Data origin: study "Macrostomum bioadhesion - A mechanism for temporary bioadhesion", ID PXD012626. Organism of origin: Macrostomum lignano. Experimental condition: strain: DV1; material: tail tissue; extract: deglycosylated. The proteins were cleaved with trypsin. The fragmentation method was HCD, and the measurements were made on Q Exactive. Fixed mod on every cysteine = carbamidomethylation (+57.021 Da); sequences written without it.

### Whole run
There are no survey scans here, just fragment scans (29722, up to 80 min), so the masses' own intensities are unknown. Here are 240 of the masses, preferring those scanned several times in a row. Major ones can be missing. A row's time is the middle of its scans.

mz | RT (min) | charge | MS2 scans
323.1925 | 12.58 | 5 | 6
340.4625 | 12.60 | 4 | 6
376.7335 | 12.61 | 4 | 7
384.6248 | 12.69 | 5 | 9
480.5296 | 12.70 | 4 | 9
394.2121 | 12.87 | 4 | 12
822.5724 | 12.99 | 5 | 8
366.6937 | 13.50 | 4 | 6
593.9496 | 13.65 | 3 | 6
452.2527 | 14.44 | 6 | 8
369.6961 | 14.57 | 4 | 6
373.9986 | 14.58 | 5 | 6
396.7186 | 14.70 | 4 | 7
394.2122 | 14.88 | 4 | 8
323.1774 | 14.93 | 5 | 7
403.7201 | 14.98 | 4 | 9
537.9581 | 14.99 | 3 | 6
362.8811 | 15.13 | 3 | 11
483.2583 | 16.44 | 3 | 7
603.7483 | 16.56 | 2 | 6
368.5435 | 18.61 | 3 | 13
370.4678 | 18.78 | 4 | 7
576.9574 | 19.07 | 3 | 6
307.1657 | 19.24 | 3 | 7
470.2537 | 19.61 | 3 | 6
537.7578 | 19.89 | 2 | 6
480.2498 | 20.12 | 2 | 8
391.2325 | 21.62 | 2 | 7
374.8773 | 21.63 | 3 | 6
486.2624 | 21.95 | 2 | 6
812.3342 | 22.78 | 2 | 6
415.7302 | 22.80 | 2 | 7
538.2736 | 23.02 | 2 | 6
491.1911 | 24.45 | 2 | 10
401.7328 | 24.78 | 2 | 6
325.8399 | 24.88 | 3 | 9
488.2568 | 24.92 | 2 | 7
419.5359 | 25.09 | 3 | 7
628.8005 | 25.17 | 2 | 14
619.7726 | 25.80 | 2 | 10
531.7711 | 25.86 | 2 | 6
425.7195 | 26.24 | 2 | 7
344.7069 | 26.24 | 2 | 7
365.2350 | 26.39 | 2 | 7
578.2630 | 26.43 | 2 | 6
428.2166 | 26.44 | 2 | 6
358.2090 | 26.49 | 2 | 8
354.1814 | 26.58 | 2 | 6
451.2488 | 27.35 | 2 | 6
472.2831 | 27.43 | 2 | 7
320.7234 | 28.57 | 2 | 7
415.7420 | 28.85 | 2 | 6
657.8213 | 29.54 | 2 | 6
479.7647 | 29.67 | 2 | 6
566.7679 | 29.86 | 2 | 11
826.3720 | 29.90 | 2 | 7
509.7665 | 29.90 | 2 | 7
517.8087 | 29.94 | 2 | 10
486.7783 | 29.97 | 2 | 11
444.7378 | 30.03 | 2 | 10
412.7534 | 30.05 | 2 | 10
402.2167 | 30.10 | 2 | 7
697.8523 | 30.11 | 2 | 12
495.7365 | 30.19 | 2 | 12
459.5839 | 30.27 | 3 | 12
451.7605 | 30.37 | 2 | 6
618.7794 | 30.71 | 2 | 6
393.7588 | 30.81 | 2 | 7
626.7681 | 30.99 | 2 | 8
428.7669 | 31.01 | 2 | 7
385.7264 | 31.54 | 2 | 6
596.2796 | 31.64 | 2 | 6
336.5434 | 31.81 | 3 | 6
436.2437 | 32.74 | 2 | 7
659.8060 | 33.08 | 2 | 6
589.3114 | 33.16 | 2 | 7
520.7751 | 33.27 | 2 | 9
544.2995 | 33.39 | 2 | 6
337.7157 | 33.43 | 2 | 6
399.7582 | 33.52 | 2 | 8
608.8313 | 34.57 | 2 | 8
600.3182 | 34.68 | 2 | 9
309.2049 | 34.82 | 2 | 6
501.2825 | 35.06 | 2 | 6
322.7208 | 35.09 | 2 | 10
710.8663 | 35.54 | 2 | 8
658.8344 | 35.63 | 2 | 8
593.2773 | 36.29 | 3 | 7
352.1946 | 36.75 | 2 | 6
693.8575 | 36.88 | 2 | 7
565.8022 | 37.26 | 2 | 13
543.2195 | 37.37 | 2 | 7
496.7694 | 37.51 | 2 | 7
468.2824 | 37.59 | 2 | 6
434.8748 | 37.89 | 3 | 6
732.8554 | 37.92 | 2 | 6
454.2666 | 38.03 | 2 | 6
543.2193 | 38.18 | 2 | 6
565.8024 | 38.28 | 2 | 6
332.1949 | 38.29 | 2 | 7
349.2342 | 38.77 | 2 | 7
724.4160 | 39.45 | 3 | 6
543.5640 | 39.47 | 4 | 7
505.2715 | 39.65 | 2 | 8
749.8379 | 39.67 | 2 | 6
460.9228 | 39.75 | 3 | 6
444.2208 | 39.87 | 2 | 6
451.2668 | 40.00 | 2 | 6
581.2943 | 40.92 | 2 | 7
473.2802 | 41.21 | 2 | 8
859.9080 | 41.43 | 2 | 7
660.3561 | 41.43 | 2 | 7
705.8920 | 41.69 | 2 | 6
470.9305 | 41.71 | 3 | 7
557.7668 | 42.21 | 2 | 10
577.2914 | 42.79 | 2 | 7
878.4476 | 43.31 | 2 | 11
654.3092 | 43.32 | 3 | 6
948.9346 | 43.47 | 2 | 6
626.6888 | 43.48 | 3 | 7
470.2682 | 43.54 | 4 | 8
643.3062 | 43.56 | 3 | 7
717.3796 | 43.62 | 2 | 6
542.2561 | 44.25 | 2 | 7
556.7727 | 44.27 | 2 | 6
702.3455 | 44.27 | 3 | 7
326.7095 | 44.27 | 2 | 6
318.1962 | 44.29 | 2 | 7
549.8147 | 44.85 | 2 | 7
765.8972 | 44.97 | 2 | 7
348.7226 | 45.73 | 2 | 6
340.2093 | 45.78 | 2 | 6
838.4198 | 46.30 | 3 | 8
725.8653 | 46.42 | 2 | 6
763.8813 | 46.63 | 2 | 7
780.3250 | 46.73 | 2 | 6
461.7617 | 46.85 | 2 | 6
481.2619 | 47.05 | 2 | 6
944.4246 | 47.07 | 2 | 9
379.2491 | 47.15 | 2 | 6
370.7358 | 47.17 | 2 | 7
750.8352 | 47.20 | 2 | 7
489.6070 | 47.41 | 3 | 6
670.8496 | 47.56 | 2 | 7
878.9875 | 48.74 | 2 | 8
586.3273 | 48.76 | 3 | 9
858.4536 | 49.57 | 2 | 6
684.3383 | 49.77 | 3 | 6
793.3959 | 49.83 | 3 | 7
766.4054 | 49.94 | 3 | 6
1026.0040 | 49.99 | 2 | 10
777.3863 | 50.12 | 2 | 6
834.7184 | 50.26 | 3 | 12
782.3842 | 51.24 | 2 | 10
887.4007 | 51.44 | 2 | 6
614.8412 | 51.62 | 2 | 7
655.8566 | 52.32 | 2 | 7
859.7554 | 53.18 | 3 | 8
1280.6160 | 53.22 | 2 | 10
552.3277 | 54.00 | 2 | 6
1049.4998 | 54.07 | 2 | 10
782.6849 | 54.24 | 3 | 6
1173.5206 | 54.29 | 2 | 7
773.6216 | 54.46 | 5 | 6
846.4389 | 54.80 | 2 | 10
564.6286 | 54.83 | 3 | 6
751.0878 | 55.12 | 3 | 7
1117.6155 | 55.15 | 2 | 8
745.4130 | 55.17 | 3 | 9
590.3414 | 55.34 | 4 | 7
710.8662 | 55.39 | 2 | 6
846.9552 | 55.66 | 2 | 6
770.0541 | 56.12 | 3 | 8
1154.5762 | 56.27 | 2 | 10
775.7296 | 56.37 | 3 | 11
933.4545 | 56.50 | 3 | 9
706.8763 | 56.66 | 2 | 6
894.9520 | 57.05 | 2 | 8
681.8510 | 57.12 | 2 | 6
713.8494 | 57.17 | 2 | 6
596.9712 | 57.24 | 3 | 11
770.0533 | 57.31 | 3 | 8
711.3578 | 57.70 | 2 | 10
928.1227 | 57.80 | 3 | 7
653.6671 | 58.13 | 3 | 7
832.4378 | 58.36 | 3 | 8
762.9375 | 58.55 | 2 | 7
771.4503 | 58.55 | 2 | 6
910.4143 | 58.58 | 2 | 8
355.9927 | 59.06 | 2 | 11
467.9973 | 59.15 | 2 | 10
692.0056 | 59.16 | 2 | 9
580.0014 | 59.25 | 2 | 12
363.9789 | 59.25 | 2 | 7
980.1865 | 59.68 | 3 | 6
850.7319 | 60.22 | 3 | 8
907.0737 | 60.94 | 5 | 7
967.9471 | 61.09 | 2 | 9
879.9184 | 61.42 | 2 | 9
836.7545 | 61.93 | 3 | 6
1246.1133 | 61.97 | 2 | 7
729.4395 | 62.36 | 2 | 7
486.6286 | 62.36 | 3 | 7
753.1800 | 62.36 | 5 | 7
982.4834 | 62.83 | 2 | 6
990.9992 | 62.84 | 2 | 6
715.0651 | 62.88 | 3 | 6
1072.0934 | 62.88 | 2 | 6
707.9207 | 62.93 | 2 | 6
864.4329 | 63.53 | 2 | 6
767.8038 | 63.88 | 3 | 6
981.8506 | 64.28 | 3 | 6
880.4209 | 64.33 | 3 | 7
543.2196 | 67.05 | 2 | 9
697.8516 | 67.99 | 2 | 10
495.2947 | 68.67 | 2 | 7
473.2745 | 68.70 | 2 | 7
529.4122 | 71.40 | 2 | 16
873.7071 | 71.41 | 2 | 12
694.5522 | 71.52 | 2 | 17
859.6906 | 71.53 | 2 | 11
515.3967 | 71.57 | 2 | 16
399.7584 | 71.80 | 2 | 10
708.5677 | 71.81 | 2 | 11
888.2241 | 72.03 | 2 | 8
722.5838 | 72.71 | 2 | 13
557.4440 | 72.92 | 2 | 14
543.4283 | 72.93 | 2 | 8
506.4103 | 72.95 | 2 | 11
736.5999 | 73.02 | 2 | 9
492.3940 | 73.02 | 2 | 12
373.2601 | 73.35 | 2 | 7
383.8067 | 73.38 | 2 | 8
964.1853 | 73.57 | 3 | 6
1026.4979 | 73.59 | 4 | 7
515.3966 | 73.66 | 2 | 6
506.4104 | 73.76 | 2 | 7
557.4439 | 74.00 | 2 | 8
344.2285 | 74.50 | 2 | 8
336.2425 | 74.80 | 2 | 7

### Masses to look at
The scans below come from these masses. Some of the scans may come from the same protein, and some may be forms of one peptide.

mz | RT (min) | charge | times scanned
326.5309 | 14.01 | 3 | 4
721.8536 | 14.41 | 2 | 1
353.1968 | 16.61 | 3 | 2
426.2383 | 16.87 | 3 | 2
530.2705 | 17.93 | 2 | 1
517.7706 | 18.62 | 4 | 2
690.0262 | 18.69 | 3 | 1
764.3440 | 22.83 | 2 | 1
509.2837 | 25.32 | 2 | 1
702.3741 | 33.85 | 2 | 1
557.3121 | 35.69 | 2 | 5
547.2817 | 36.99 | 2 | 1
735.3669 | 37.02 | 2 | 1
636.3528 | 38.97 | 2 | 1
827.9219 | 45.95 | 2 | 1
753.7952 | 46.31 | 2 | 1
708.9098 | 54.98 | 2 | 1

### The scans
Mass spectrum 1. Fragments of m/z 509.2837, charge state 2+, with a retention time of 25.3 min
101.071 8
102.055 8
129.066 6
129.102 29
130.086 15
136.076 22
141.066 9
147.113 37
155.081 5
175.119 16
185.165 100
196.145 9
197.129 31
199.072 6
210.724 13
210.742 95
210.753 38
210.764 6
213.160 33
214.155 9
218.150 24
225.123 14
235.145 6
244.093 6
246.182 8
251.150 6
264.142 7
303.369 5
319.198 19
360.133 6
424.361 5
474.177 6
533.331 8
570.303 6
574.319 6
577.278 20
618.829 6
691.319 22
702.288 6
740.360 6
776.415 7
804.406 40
Peak labels: 101.071 is a1, 129.102 is y1-18, 130.086 is y1-17, 147.113 is y1, 214.155 is a2, 218.150 is y2, 225.123 is b2-17, 319.198 is y3, 533.331 is y5, 776.415 is y8
Call: QLDGATITAK (highly likely)
From: Endoplasmic reticulum transmembrane protein (BOX15_Mlig023493g1, A0A267E7D0)

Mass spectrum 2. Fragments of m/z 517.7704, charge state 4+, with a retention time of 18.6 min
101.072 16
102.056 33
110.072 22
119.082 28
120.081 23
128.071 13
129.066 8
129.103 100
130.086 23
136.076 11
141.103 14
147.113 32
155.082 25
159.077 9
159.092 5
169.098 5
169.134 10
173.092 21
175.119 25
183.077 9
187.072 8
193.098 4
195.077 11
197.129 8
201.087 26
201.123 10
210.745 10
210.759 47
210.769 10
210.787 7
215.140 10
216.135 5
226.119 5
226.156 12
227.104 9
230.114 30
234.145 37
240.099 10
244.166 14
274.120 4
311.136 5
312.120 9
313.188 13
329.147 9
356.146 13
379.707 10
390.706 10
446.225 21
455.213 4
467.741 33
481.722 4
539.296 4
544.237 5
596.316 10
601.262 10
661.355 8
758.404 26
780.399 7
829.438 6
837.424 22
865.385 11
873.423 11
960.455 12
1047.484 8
Peak labels: 101.072 is imm(Q), 102.056 is imm(E), 129.103 is b2^2, 130.086 is y1-17, 147.113 is y1, 216.135 is y2-18, 234.145 is y2, 311.136 is internal AEQ-18, 313.188 is internal PSK, 329.147 is internal AEQ, 356.146 is internal PEE, 379.707 is y7^2, 446.225 is y4, 455.213 is internal PEEV, 661.355 is y6, 758.404 is y7, 829.438 is y8
Call: KKPEEVAEQAEAPSKPDSK (highly likely)
From: Uncharacterized protein (BOX15_Mlig005866g2, A0A267GCL4)

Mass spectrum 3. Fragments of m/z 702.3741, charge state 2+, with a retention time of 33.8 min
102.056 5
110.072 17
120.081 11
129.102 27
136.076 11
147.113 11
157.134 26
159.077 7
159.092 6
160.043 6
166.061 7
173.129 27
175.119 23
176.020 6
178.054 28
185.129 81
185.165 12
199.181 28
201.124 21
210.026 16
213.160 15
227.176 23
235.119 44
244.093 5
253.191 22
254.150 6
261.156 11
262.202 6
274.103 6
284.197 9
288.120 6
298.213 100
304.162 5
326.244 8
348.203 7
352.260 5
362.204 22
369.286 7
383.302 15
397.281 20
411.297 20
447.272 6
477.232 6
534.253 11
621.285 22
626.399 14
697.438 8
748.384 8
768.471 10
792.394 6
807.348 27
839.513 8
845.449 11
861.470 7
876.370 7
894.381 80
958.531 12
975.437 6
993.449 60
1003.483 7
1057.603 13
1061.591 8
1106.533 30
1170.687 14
Peak labels: 102.056 is imm(E), 129.102 is y1-18, 147.113 is y1, 157.134 is a2, 185.129 is b2, 185.165 is internal IV-28, 199.181 is internal II-28, 213.160 is internal IV, 227.176 is internal II, 261.156 is y2, 274.103 is internal SGE, 298.213 is b3, 326.244 is internal IIV, 362.204 is y3, 383.302 is a4, 397.281 is internal AIIV, 411.297 is b4, 477.232 is y4, 534.253 is y5, 621.285 is y6, 807.348 is y8, 876.370 is y9-18, 894.381 is y9, 975.437 is y10-18, 993.449 is y10, 1106.533 is y11
Call: LAIIVSGESGDTNK (almost certain)
From: Proteasome subunit beta (A0A1I8GCK1)

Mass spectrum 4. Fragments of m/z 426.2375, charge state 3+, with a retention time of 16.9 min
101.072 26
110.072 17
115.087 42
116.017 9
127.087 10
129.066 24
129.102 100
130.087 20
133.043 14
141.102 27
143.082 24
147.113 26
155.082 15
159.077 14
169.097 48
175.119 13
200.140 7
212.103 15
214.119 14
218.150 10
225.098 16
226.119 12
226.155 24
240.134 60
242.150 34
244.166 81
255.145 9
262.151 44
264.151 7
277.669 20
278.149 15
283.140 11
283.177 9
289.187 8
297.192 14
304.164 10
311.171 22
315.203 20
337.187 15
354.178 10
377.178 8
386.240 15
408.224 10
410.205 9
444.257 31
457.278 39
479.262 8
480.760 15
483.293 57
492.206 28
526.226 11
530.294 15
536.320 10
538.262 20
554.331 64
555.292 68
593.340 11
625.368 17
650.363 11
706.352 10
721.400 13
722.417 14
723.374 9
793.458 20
Peak labels: 101.072 is imm(Q), 129.102 is y1-18, 130.087 is y1-17, 147.113 is y1, 214.119 is b4^2, 226.155 is b2, 240.134 is internal PAA, 242.150 is y5^2, 244.166 is y2, 277.669 is y6^2, 278.149 is b5^2, 297.192 is y3-18, 311.171 is internal AAPA, 315.203 is y3, 337.187 is internal PAAP, 386.240 is y4, 408.224 is internal PAAPA, 410.205 is b4-17, 479.262 is internal PAAPAA, 483.293 is y5, 538.262 is b5-17, 554.331 is y6, 555.292 is b5, 625.368 is y7, 706.352 is b7-17, 722.417 is y8, 723.374 is b7
Call: KPSNQPAAPAAPK (almost certain)
From: RRM domain-containing protein (BOX15_Mlig002753g1, A0A267FF41)

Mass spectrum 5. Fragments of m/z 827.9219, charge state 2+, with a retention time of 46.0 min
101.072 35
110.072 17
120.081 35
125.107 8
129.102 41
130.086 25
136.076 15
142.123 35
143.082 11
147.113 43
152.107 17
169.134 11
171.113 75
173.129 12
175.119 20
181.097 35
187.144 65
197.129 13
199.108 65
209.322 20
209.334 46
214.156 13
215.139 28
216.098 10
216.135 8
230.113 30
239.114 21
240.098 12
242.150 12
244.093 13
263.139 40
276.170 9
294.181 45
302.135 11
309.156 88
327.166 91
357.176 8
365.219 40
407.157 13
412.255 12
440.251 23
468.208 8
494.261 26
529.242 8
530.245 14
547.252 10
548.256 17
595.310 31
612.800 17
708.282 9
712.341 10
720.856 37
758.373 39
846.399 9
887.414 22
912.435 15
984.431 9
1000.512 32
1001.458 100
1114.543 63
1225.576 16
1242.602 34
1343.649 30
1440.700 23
Peak labels: 101.072 is imm(Q), 120.081 is imm(F), 129.102 is y1-18, 130.086 is y1-17, 136.076 is imm(Y), 147.113 is y1, 171.113 is internal TP-28, 181.097 is internal TP-18, 187.144 is a2, 197.129 is b2-18, 199.108 is internal TP, 214.156 is internal QI-28, 215.139 is b2, 216.098 is internal NE-28, 230.113 is internal TQ, 242.150 is internal QI, 244.093 is internal NE, 276.170 is y2-18, 294.181 is y2, 302.135 is internal TEA, 309.156 is internal PTQ-18, 327.166 is internal PTQ, 357.176 is internal INE, 365.219 is y3, 407.157 is internal NEY, 440.251 is internal PTQI, 494.261 is y4, 595.310 is y5, 612.800 is y10-18^2, 712.341 is y12-17^2, 720.856 is y12^2, 758.373 is y6, 887.414 is y7, 984.431 is y8-17, 1001.458 is y8, 1114.543 is y9, 1225.576 is y10-17, 1242.602 is y10, 1343.649 is y11, 1440.700 is y12
Call: LTPTQINEYTEAFK (almost certain)
From: Uncharacterized protein (BOX15_Mlig003180g1, A0A267DEQ5)

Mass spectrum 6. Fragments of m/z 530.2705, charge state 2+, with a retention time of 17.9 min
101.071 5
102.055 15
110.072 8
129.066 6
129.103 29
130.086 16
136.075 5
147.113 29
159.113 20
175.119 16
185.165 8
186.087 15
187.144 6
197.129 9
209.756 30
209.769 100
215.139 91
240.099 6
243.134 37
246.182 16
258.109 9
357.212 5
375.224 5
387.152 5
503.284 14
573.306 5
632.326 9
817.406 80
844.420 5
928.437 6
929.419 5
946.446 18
Peak labels: 101.071 is imm(Q), 102.055 is imm(E), 129.103 is y1-18, 130.086 is y1-17, 147.113 is y1, 186.087 is internal GQ, 215.139 is a2, 240.099 is internal QE-18, 243.134 is b2, 246.182 is y2, 258.109 is internal QE, 357.212 is y3-18, 375.224 is y3, 387.152 is internal EQE, 503.284 is y4, 632.326 is y5, 817.406 is y7, 928.437 is y8-18, 929.419 is y8-17, 946.446 is y8
Call: LEGQEQEVK (almost certain)
From: Endoplasmic reticulum transmembrane protein (BOX15_Mlig023493g1, A0A267E7D0)

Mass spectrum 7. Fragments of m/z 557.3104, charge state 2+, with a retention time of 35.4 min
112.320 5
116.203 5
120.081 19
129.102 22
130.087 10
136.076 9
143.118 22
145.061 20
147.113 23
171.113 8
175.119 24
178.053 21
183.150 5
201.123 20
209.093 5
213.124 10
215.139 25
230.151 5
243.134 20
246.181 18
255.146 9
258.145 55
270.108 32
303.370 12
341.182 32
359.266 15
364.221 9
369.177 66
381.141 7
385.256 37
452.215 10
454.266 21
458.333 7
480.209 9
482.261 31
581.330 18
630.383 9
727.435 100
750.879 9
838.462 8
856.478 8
Peak labels: 129.102 is y1-18, 130.087 is y1-17, 143.118 is internal GL-28, 145.061 is b2, 147.113 is y1, 171.113 is internal GL, 215.139 is internal LE-28, 230.151 is a3, 243.134 is internal LE, 246.181 is y2, 258.145 is b3, 270.108 is internal PGD, 359.266 is y3, 364.221 is y7^2, 369.177 is b4-18, 458.333 is y4, 482.261 is internal PGDVI, 581.330 is internal PGDVIV, 630.383 is y6, 727.435 is y7, 838.462 is y8-18, 856.478 is y8
Call: SGLEPGDVIVK (almost certain)
From: Reticulocalbin-3 (A0A1I8JJB8)

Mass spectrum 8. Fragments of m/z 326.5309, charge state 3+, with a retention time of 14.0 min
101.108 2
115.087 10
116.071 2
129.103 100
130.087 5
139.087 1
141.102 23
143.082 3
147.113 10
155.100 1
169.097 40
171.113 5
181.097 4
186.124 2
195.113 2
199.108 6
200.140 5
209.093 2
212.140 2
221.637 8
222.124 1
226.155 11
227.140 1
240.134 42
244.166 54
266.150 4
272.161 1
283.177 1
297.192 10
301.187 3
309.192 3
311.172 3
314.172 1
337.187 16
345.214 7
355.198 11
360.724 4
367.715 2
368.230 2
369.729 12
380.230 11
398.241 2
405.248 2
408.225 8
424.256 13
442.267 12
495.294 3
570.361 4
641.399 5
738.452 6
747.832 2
Peak labels: 101.108 is imm(K), 115.087 is internal AA-28, 129.103 is y1-18, 130.087 is y1-17, 141.102 is a2, 143.082 is internal AA, 147.113 is y1, 169.097 is b2, 171.113 is internal PT-28, 181.097 is internal PT-18, 199.108 is internal PT, 200.140 is internal AK, 212.140 is a3, 221.637 is y4^2, 222.124 is b3-18, 226.155 is y2-18, 227.140 is y2-17, 240.134 is b3, 244.166 is y2, 297.192 is internal PAK, 309.192 is a4, 311.172 is internal AAPA, 337.187 is b4, 345.214 is y3, 360.724 is y7-18^2, 367.715 is b8^2, 368.230 is internal APAK, 369.729 is y7^2, 380.230 is a5, 398.241 is internal AKPT, 405.248 is y8^2, 408.225 is b5, 424.256 is y4-18, 442.267 is y4, 495.294 is internal PAKPT, 570.361 is y5, 641.399 is y6, 738.452 is y7
Call: PAAPAKPTPK (highly likely)
From: H15 domain-containing protein (A0A1I8J307)

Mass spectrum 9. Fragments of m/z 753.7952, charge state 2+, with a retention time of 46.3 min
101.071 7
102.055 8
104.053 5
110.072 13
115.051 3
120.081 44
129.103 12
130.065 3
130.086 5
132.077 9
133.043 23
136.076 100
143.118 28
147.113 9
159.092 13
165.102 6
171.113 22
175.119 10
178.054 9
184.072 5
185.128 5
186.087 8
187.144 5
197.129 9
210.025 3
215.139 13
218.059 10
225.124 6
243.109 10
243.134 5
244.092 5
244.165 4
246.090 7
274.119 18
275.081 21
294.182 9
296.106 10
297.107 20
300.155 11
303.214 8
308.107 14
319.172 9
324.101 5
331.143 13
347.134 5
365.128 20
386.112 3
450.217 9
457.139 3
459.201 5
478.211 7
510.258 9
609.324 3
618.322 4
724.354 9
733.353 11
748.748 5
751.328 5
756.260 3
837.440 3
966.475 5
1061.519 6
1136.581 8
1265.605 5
Peak labels: 101.071 is imm(Q), 120.081 is imm(F), 133.043 is imm(C(cam)), 136.076 is imm(Y), 243.109 is internal GQG, 275.081 is internal GGC, 297.107 is y2, 308.107 is b2, 331.143 is internal CGI, 365.128 is b3, 450.217 is a4, 457.139 is y3, 459.201 is internal CLGQ, 478.211 is b4, 751.328 is b6, 756.260 is y7
Call: FCGICLGQGGCYD (highly likely)
From: Uncharacterized protein (BOX15_Mlig020725g2, A0A267DK92)
Probably mixed in: ELGFTNIDAIDGSR, charge 2, m/z 754.37; its peaks: 175.119 is y1, 243.134 is b2, 300.155 is b3, 319.172 is y3, 618.322 is y6, 1061.519 is y10, 1265.605 is y12

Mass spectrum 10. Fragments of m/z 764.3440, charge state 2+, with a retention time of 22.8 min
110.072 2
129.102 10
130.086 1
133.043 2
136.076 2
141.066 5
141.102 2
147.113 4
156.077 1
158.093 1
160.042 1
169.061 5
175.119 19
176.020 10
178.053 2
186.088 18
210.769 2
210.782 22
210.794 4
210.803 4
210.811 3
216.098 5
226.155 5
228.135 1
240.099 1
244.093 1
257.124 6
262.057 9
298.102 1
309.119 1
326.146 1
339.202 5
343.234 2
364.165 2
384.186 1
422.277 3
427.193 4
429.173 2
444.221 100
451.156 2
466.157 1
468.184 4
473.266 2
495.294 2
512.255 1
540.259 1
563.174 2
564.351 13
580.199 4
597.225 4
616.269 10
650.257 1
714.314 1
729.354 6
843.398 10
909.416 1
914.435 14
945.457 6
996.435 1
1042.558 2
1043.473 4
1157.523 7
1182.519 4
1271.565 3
Peak labels: 158.093 is a2, 169.061 is b2-17, 175.119 is y1, 186.088 is b2, 216.098 is internal NE-28, 228.135 is internal NL, 240.099 is b3-17, 244.093 is internal NE, 257.124 is b3, 427.193 is y4-17, 429.173 is internal ANNE, 444.221 is y4, 468.184 is b5-17, 597.225 is b6-17, 616.269 is y6, 729.354 is y7, 843.398 is y8, 914.435 is y9, 1043.473 is y10, 1157.523 is y11, 1271.565 is y12
Call: ANANNEANLGDPGDR (almost certain)
From: Uncharacterized protein (BOX15_Mlig005866g2, A0A267GCL4)

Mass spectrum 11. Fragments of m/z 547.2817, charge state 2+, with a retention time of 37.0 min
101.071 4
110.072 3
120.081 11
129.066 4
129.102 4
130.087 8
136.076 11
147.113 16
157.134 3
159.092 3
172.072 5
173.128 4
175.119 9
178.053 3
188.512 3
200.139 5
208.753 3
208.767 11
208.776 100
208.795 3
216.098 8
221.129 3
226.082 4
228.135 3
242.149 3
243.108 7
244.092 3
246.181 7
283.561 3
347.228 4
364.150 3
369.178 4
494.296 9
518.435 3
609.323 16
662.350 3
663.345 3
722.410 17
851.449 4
Peak labels: 101.071 is a2, 120.081 is imm(F), 129.066 is b2, 129.102 is y1-18, 130.087 is y1-17, 147.113 is y1, 226.082 is b3-17, 243.108 is b3, 246.181 is y2, 347.228 is y3, 364.150 is internal DFT, 494.296 is y4, 609.323 is y5, 722.410 is y6, 851.449 is y7
Call: AGNELDFTVK (almost certain)
From: Reticulocalbin-3 (A0A1I8JJB8)

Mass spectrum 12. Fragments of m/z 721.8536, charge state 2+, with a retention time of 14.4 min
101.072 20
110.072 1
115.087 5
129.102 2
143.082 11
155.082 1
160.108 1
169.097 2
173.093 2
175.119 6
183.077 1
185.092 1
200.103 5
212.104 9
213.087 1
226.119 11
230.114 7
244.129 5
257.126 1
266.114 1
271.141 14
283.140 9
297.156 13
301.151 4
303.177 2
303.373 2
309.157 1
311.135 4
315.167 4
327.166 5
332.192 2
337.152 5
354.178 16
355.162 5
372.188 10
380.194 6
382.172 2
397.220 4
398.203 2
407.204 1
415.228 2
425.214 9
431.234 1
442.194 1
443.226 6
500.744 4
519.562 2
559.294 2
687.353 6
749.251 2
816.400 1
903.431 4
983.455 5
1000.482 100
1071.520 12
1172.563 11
Peak labels: 101.072 is imm(Q), 115.087 is a2, 143.082 is b2, 155.082 is internal TA-18, 169.097 is internal AP, 173.093 is internal TA, 175.119 is y1, 185.092 is internal PS, 200.103 is internal AQ, 212.104 is internal QT-18, 230.114 is internal QT, 257.126 is internal QQ, 271.141 is b3, 283.140 is internal AQT-18, 301.151 is internal AQT, 303.177 is y2, 354.178 is b4-18, 355.162 is b4-17, 372.188 is b4, 398.203 is internal QTAP, 415.228 is a5, 425.214 is b5-18, 431.234 is y3, 442.194 is internal PSEQ, 443.226 is b5, 500.744 is y8^2, 559.294 is y4, 687.353 is y5, 816.400 is y6, 903.431 is y7, 983.455 is y8-17, 1000.482 is y8, 1071.520 is y9, 1172.563 is y10
Call: AAQTAPSEQQQQR (almost certain)
From: Reticulocalbin-3 (A0A1I8JJB8)

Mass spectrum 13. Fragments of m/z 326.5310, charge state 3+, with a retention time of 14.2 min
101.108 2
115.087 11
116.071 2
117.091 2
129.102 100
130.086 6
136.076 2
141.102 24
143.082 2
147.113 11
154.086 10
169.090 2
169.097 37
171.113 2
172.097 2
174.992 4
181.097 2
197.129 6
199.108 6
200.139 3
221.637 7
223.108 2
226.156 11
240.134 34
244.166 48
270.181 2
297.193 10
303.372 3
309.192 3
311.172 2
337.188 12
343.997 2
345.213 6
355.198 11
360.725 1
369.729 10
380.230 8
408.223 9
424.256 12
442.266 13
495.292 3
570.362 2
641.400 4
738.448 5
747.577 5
The same precursor as scan 8 and at about the same time. Recurring here: scan 8's y2, y3, y4, y4^2, y5, y6, y7 and y7^2.
Peak labels: 101.108 is imm(K), 115.087 is internal AA-28, 129.102 is y1-18, 130.086 is y1-17, 141.102 is a2, 143.082 is internal AA, 147.113 is y1, 169.097 is b2, 171.113 is internal PT-28, 181.097 is internal PT-18, 199.108 is internal PT, 200.139 is internal AK, 221.637 is y4^2, 226.156 is y2-18, 240.134 is b3, 244.166 is y2, 297.193 is internal PAK, 309.192 is a4, 311.172 is internal AAPA, 337.188 is b4, 345.213 is y3, 360.725 is y7-18^2, 369.729 is y7^2, 380.230 is a5, 408.223 is b5, 424.256 is y4-18, 442.266 is y4, 495.292 is internal PAKPT, 570.362 is y5, 641.400 is y6, 738.448 is y7
Call: PAAPAKPTPK (highly likely)
From: H15 domain-containing protein (A0A1I8J307)

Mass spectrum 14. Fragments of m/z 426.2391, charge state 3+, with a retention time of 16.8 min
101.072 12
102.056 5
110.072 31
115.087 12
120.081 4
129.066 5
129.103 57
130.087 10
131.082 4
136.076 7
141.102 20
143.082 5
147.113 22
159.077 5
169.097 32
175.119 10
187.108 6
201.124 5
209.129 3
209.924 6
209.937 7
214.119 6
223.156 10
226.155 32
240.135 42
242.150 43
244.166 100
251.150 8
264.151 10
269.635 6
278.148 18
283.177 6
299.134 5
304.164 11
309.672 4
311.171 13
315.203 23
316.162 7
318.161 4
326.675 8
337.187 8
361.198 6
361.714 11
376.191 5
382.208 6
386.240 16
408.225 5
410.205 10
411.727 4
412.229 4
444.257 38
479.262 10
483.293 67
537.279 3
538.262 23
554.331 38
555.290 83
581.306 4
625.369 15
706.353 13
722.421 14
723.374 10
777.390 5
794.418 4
Same precursor as scan 4 and at about the same time. The peaks in common include scan 4's y2, y3, y4, y5, y5^2, y6, y7 and y8.
Peak labels: 101.072 is imm(Q), 115.087 is internal AA-28, 129.103 is y1-18, 130.087 is y1-17, 141.102 is internal PA-28, 143.082 is internal AA, 147.113 is y1, 169.097 is internal PA, 209.129 is b2-17, 214.119 is b4^2, 226.155 is b2, 240.135 is internal PAA, 242.150 is y5^2, 244.166 is y2, 269.635 is b5-17^2, 278.148 is b5^2, 299.134 is internal PSN, 311.171 is internal AAPA, 315.203 is y3, 318.161 is b6-17^2, 326.675 is b6^2, 337.187 is internal PAAP, 361.714 is y8^2, 386.240 is y4, 408.225 is internal PAAPA, 410.205 is b4-17, 479.262 is internal PAAPAA, 483.293 is y5, 537.279 is b5-18, 538.262 is b5-17, 554.331 is y6, 555.290 is b5, 625.369 is y7, 706.353 is b7-17, 722.421 is y8, 723.374 is b7, 777.390 is b8-17, 794.418 is b8
Call: KPSNQPAAPAAPK (almost certain)
From: RRM domain-containing protein (BOX15_Mlig002753g1, A0A267FF41)

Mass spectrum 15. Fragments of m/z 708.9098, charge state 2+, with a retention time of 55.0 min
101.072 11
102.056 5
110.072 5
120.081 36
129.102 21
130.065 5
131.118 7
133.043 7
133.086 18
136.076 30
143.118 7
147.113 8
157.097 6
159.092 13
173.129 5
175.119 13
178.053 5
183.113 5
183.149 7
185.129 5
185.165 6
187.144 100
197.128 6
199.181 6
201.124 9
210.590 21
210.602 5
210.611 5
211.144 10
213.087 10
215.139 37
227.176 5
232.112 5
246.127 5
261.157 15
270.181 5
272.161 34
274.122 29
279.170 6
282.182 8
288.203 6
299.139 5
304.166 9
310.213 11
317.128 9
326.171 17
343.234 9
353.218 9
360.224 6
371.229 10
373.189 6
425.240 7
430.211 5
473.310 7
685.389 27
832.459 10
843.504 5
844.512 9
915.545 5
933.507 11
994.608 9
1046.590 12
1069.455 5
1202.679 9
Peak labels: 120.081 is imm(F), 129.102 is y1-18, 147.113 is y1, 157.097 is internal GV, 187.144 is a2, 197.128 is b2-18, 213.087 is internal PD, 215.139 is b2, 261.157 is y2, 270.181 is internal IGV, 272.161 is b3, 326.171 is internal PDL, 343.234 is a4, 353.218 is b4-18, 360.224 is y3, 371.229 is b4, 425.240 is internal PDLV, 473.310 is y4, 685.389 is y6, 832.459 is y7, 933.507 is y8, 1046.590 is y9, 1202.679 is y11
Call: TIGVLTFPDLVNK (almost certain)
From: Dynamin-type G domain-containing protein (A0A1I8GDY8)

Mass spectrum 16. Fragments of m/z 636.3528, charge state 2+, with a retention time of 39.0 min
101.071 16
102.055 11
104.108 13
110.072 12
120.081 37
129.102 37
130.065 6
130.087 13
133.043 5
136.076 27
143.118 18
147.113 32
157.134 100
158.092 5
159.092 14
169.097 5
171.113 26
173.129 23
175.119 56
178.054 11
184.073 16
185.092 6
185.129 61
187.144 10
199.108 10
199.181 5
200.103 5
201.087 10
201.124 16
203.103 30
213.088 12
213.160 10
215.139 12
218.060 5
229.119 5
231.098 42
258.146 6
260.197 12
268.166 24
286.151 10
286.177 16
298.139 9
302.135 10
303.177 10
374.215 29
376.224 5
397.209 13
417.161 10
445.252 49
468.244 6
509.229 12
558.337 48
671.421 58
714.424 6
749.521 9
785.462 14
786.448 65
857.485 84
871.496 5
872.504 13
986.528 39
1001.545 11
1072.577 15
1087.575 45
Peak labels: 101.071 is imm(Q), 102.055 is imm(E), 157.134 is a2, 158.092 is y1-17, 175.119 is y1, 185.129 is b2, 187.144 is internal LT-28, 200.103 is internal AQ, 201.087 is internal EA, 201.124 is internal DL-28, 203.103 is internal TE-28, 213.088 is internal TE-18, 215.139 is internal LT, 229.119 is internal DL, 231.098 is internal TE, 268.166 is b3-18, 286.151 is y2-17, 286.177 is b3, 302.135 is internal TEA, 303.177 is y2, 374.215 is y3, 397.209 is b4-18, 417.161 is internal TEAD, 445.252 is y4, 468.244 is b5-18, 558.337 is y5, 671.421 is y6, 786.448 is y7, 857.485 is y8, 986.528 is y9, 1087.575 is y10
Call: ALTEADLLAAQR (almost certain)
From: Endoplasmic reticulum transmembrane protein (BOX15_Mlig023493g1, A0A267E7D0)

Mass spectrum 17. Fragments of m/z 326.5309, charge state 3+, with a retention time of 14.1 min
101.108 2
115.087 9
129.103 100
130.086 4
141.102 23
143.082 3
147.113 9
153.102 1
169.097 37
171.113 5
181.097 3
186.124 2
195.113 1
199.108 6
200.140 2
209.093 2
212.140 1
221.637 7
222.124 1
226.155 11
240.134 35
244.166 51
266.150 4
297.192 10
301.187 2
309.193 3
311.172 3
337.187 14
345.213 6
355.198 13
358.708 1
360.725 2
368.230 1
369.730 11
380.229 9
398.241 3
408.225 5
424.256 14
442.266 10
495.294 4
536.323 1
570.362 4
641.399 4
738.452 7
Same precursor as scan 8 and at about the same time. The peaks in common include scan 8's y2, y3, y4, y4^2, y5, y6, y7 and y7^2.
Peak labels: 101.108 is imm(K), 115.087 is internal AA-28, 129.103 is y1-18, 130.086 is y1-17, 141.102 is a2, 143.082 is internal AA, 147.113 is y1, 169.097 is b2, 171.113 is internal PT-28, 181.097 is internal PT-18, 199.108 is internal PT, 200.140 is internal AK, 212.140 is a3, 221.637 is y4^2, 222.124 is b3-18, 226.155 is y2-18, 240.134 is b3, 244.166 is y2, 297.192 is internal PAK, 309.193 is a4, 311.172 is internal AAPA, 337.187 is b4, 345.213 is y3, 358.708 is b8-18^2, 360.725 is y7-18^2, 368.230 is internal APAK, 369.730 is y7^2, 380.229 is a5, 398.241 is internal AKPT, 408.225 is b5, 424.256 is y4-18, 442.266 is y4, 495.294 is internal PAKPT, 536.323 is b6, 570.362 is y5, 641.399 is y6, 738.452 is y7
Call: PAAPAKPTPK (highly likely)
From: H15 domain-containing protein (A0A1I8J307)

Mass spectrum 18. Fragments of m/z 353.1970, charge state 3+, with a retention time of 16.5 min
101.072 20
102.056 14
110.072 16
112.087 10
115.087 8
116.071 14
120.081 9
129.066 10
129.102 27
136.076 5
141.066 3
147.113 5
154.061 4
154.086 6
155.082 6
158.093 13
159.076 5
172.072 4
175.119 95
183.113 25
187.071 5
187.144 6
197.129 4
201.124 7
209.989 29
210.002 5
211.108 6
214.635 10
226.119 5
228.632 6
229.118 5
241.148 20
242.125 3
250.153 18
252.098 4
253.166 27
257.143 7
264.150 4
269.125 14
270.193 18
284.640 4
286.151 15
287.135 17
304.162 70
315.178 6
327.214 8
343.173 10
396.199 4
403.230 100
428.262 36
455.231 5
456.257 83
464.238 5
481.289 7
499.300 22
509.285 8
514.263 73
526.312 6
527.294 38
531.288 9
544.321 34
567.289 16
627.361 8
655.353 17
Peak labels: 101.072 is imm(Q), 102.056 is imm(E), 112.087 is imm(R-17), 158.093 is y1-17, 159.076 is internal GE-28, 175.119 is y1, 187.071 is internal GE, 201.124 is internal VE-28, 211.108 is internal VE-18, 228.632 is b4^2, 229.118 is internal VE, 253.166 is b2-17, 257.143 is y4-18^2, 264.150 is b5^2, 270.193 is b2, 286.151 is y2-18, 287.135 is y2-17, 304.162 is y2, 327.214 is b3, 343.173 is internal RGE, 403.230 is y3, 428.262 is a4, 456.257 is b4, 464.238 is y8-17^2, 499.300 is a5, 509.285 is b5-18, 514.263 is y4-17, 527.294 is b5, 531.288 is y4, 627.361 is a6, 655.353 is b6
Call: LRGEAQVER (almost certain)
From: Uncharacterized protein (BOX15_Mlig006034g2, A0A267E5W2)

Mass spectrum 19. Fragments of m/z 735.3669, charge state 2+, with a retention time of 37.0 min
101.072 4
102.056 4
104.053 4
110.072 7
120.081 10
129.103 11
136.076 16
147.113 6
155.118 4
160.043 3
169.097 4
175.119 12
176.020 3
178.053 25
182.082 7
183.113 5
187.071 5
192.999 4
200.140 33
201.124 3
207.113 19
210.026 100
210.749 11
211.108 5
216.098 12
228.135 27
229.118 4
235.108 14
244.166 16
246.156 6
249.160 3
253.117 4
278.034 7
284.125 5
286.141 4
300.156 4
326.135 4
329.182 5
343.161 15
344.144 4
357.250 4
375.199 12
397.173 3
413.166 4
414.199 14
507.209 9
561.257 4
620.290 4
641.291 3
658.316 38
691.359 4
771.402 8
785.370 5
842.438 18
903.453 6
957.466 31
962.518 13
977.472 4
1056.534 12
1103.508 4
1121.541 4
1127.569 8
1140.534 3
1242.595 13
Peak labels: 102.056 is imm(E), 175.119 is y1, 200.140 is a2, 211.108 is b2-17, 228.135 is b2, 246.156 is y2, 284.125 is internal PAD, 286.141 is internal DAV, 300.156 is internal LDA, 326.135 is b3-17, 343.161 is b3, 375.199 is y3, 397.173 is b4-17, 413.166 is internal PADE, 414.199 is b4, 641.291 is y6-17, 658.316 is y6, 771.402 is y7, 842.438 is y8, 957.466 is y9, 1056.534 is y10, 1127.569 is y11, 1242.595 is y12
Call: NLDAVDALPADEAR (almost certain)
From: Uncharacterized protein (BOX15_Mlig005866g2, A0A267GCL4)

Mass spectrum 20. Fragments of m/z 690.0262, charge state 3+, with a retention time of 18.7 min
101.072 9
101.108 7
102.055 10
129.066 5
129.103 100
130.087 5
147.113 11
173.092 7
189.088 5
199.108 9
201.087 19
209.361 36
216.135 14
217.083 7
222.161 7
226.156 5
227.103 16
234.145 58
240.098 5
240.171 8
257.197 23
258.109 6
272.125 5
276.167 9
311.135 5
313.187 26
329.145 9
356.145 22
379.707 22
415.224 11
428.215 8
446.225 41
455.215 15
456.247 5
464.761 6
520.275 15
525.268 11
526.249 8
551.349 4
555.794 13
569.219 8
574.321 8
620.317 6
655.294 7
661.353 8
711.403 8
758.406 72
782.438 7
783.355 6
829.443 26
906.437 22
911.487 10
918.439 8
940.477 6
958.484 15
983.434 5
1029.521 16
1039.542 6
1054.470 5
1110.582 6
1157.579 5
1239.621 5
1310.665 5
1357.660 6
Same neutral mass as scan 2, at another charge and at about the same time. Recurring here: scan 2's b2^2, y1, y2, y4, y6, y7, y7^2 and y8.
Peak labels: 101.072 is imm(Q), 101.108 is a1, 102.055 is imm(E), 129.103 is b2^2, 130.087 is y1-17, 147.113 is y1, 173.092 is internal AE-28, 199.108 is internal PE-28, 201.087 is internal AE, 216.135 is y2-18, 226.156 is internal KP, 227.103 is internal PE, 234.145 is y2, 240.098 is internal EQ-18, 240.171 is b2-17, 257.197 is b2, 258.109 is internal EQ, 272.125 is internal AEA, 311.135 is internal AEQ-18, 313.187 is internal PSK, 329.145 is internal AEQ, 356.145 is internal PEE, 379.707 is y7^2, 415.224 is y8^2, 428.215 is y4-18, 446.225 is y4, 455.215 is internal PEEV, 456.247 is b8^2, 520.275 is b9^2, 525.268 is internal PSKPD, 526.249 is internal PEEVA, 555.794 is b10^2, 574.321 is y5, 620.317 is b11^2, 655.294 is internal PEEVAE, 661.353 is y6, 711.403 is b6, 758.406 is y7, 782.438 is b7, 829.443 is y8, 906.437 is y17^2, 911.487 is b8, 940.477 is y9-18, 958.484 is y9, 1029.521 is y10, 1039.542 is b9, 1110.582 is b10, 1157.579 is y11, 1239.621 is b11, 1310.665 is b12, 1357.660 is y13
Call: KKPEEVAEQAEAPSKPDSK (almost certain)
From: Uncharacterized protein (BOX15_Mlig005866g2, A0A267GCL4)

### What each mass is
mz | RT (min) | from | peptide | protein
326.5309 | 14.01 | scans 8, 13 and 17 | PAAPAKPTPK | H15 domain-containing protein (A0A1I8J307)
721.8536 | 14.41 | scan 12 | AAQTAPSEQQQQR | Reticulocalbin-3 (A0A1I8JJB8)
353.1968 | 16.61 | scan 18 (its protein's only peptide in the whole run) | LRGEAQVER | Uncharacterized protein (A0A267E5W2) (rests on one peptide)
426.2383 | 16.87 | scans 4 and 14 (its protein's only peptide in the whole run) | KPSNQPAAPAAPK | RRM domain-containing protein (A0A267FF41) (rests on one peptide)
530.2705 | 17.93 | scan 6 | LEGQEQEVK | Endoplasmic reticulum transmembrane protein (A0A267E7D0)
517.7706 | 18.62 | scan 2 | KKPEEVAEQAEAPSKPDSK | Uncharacterized protein (A0A267GCL4)
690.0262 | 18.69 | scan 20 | KKPEEVAEQAEAPSKPDSK | Uncharacterized protein (A0A267GCL4)
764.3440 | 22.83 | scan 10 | ANANNEANLGDPGDR | Uncharacterized protein (A0A267GCL4)
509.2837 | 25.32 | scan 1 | QLDGATITAK | Endoplasmic reticulum transmembrane protein (A0A267E7D0)
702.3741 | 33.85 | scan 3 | LAIIVSGESGDTNK | Proteasome subunit beta (A0A1I8GCK1)
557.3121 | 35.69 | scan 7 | SGLEPGDVIVK | Reticulocalbin-3 (A0A1I8JJB8)
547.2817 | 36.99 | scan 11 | AGNELDFTVK | Reticulocalbin-3 (A0A1I8JJB8)
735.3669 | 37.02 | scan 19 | NLDAVDALPADEAR | Uncharacterized protein (A0A267GCL4)
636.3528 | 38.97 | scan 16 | ALTEADLLAAQR | Endoplasmic reticulum transmembrane protein (A0A267E7D0)
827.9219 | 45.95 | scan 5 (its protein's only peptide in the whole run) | LTPTQINEYTEAFK | Uncharacterized protein (A0A267DEQ5) (rests on one peptide)
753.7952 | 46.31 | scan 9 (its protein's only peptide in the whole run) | FCGICLGQGGCYD | Uncharacterized protein (A0A267DK92) (rests on one peptide)
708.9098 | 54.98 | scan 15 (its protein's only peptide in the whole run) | TIGVLTFPDLVNK | Dynamin-type G domain-containing protein (A0A1I8GDY8) (rests on one peptide)

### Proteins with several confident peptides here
- Scans 1, 6 and 16: 3 peptides of Endoplasmic reticulum transmembrane protein (BOX15_Mlig023493g1, A0A267E7D0). These scans cover residues 127-148 and 231-239 of its 242 residues.
- Scans 2, 10, 19 and 20: 3 peptides of Uncharacterized protein (BOX15_Mlig005866g2, A0A267GCL4). These scans cover residues 547-575 and 704-722 of its 1616 residues.
- Scans 7, 11 and 12: 3 peptides of Reticulocalbin-3 (A0A1I8JJB8). These scans cover residues 556-566, 587-596 and 606-618 of its 689 residues.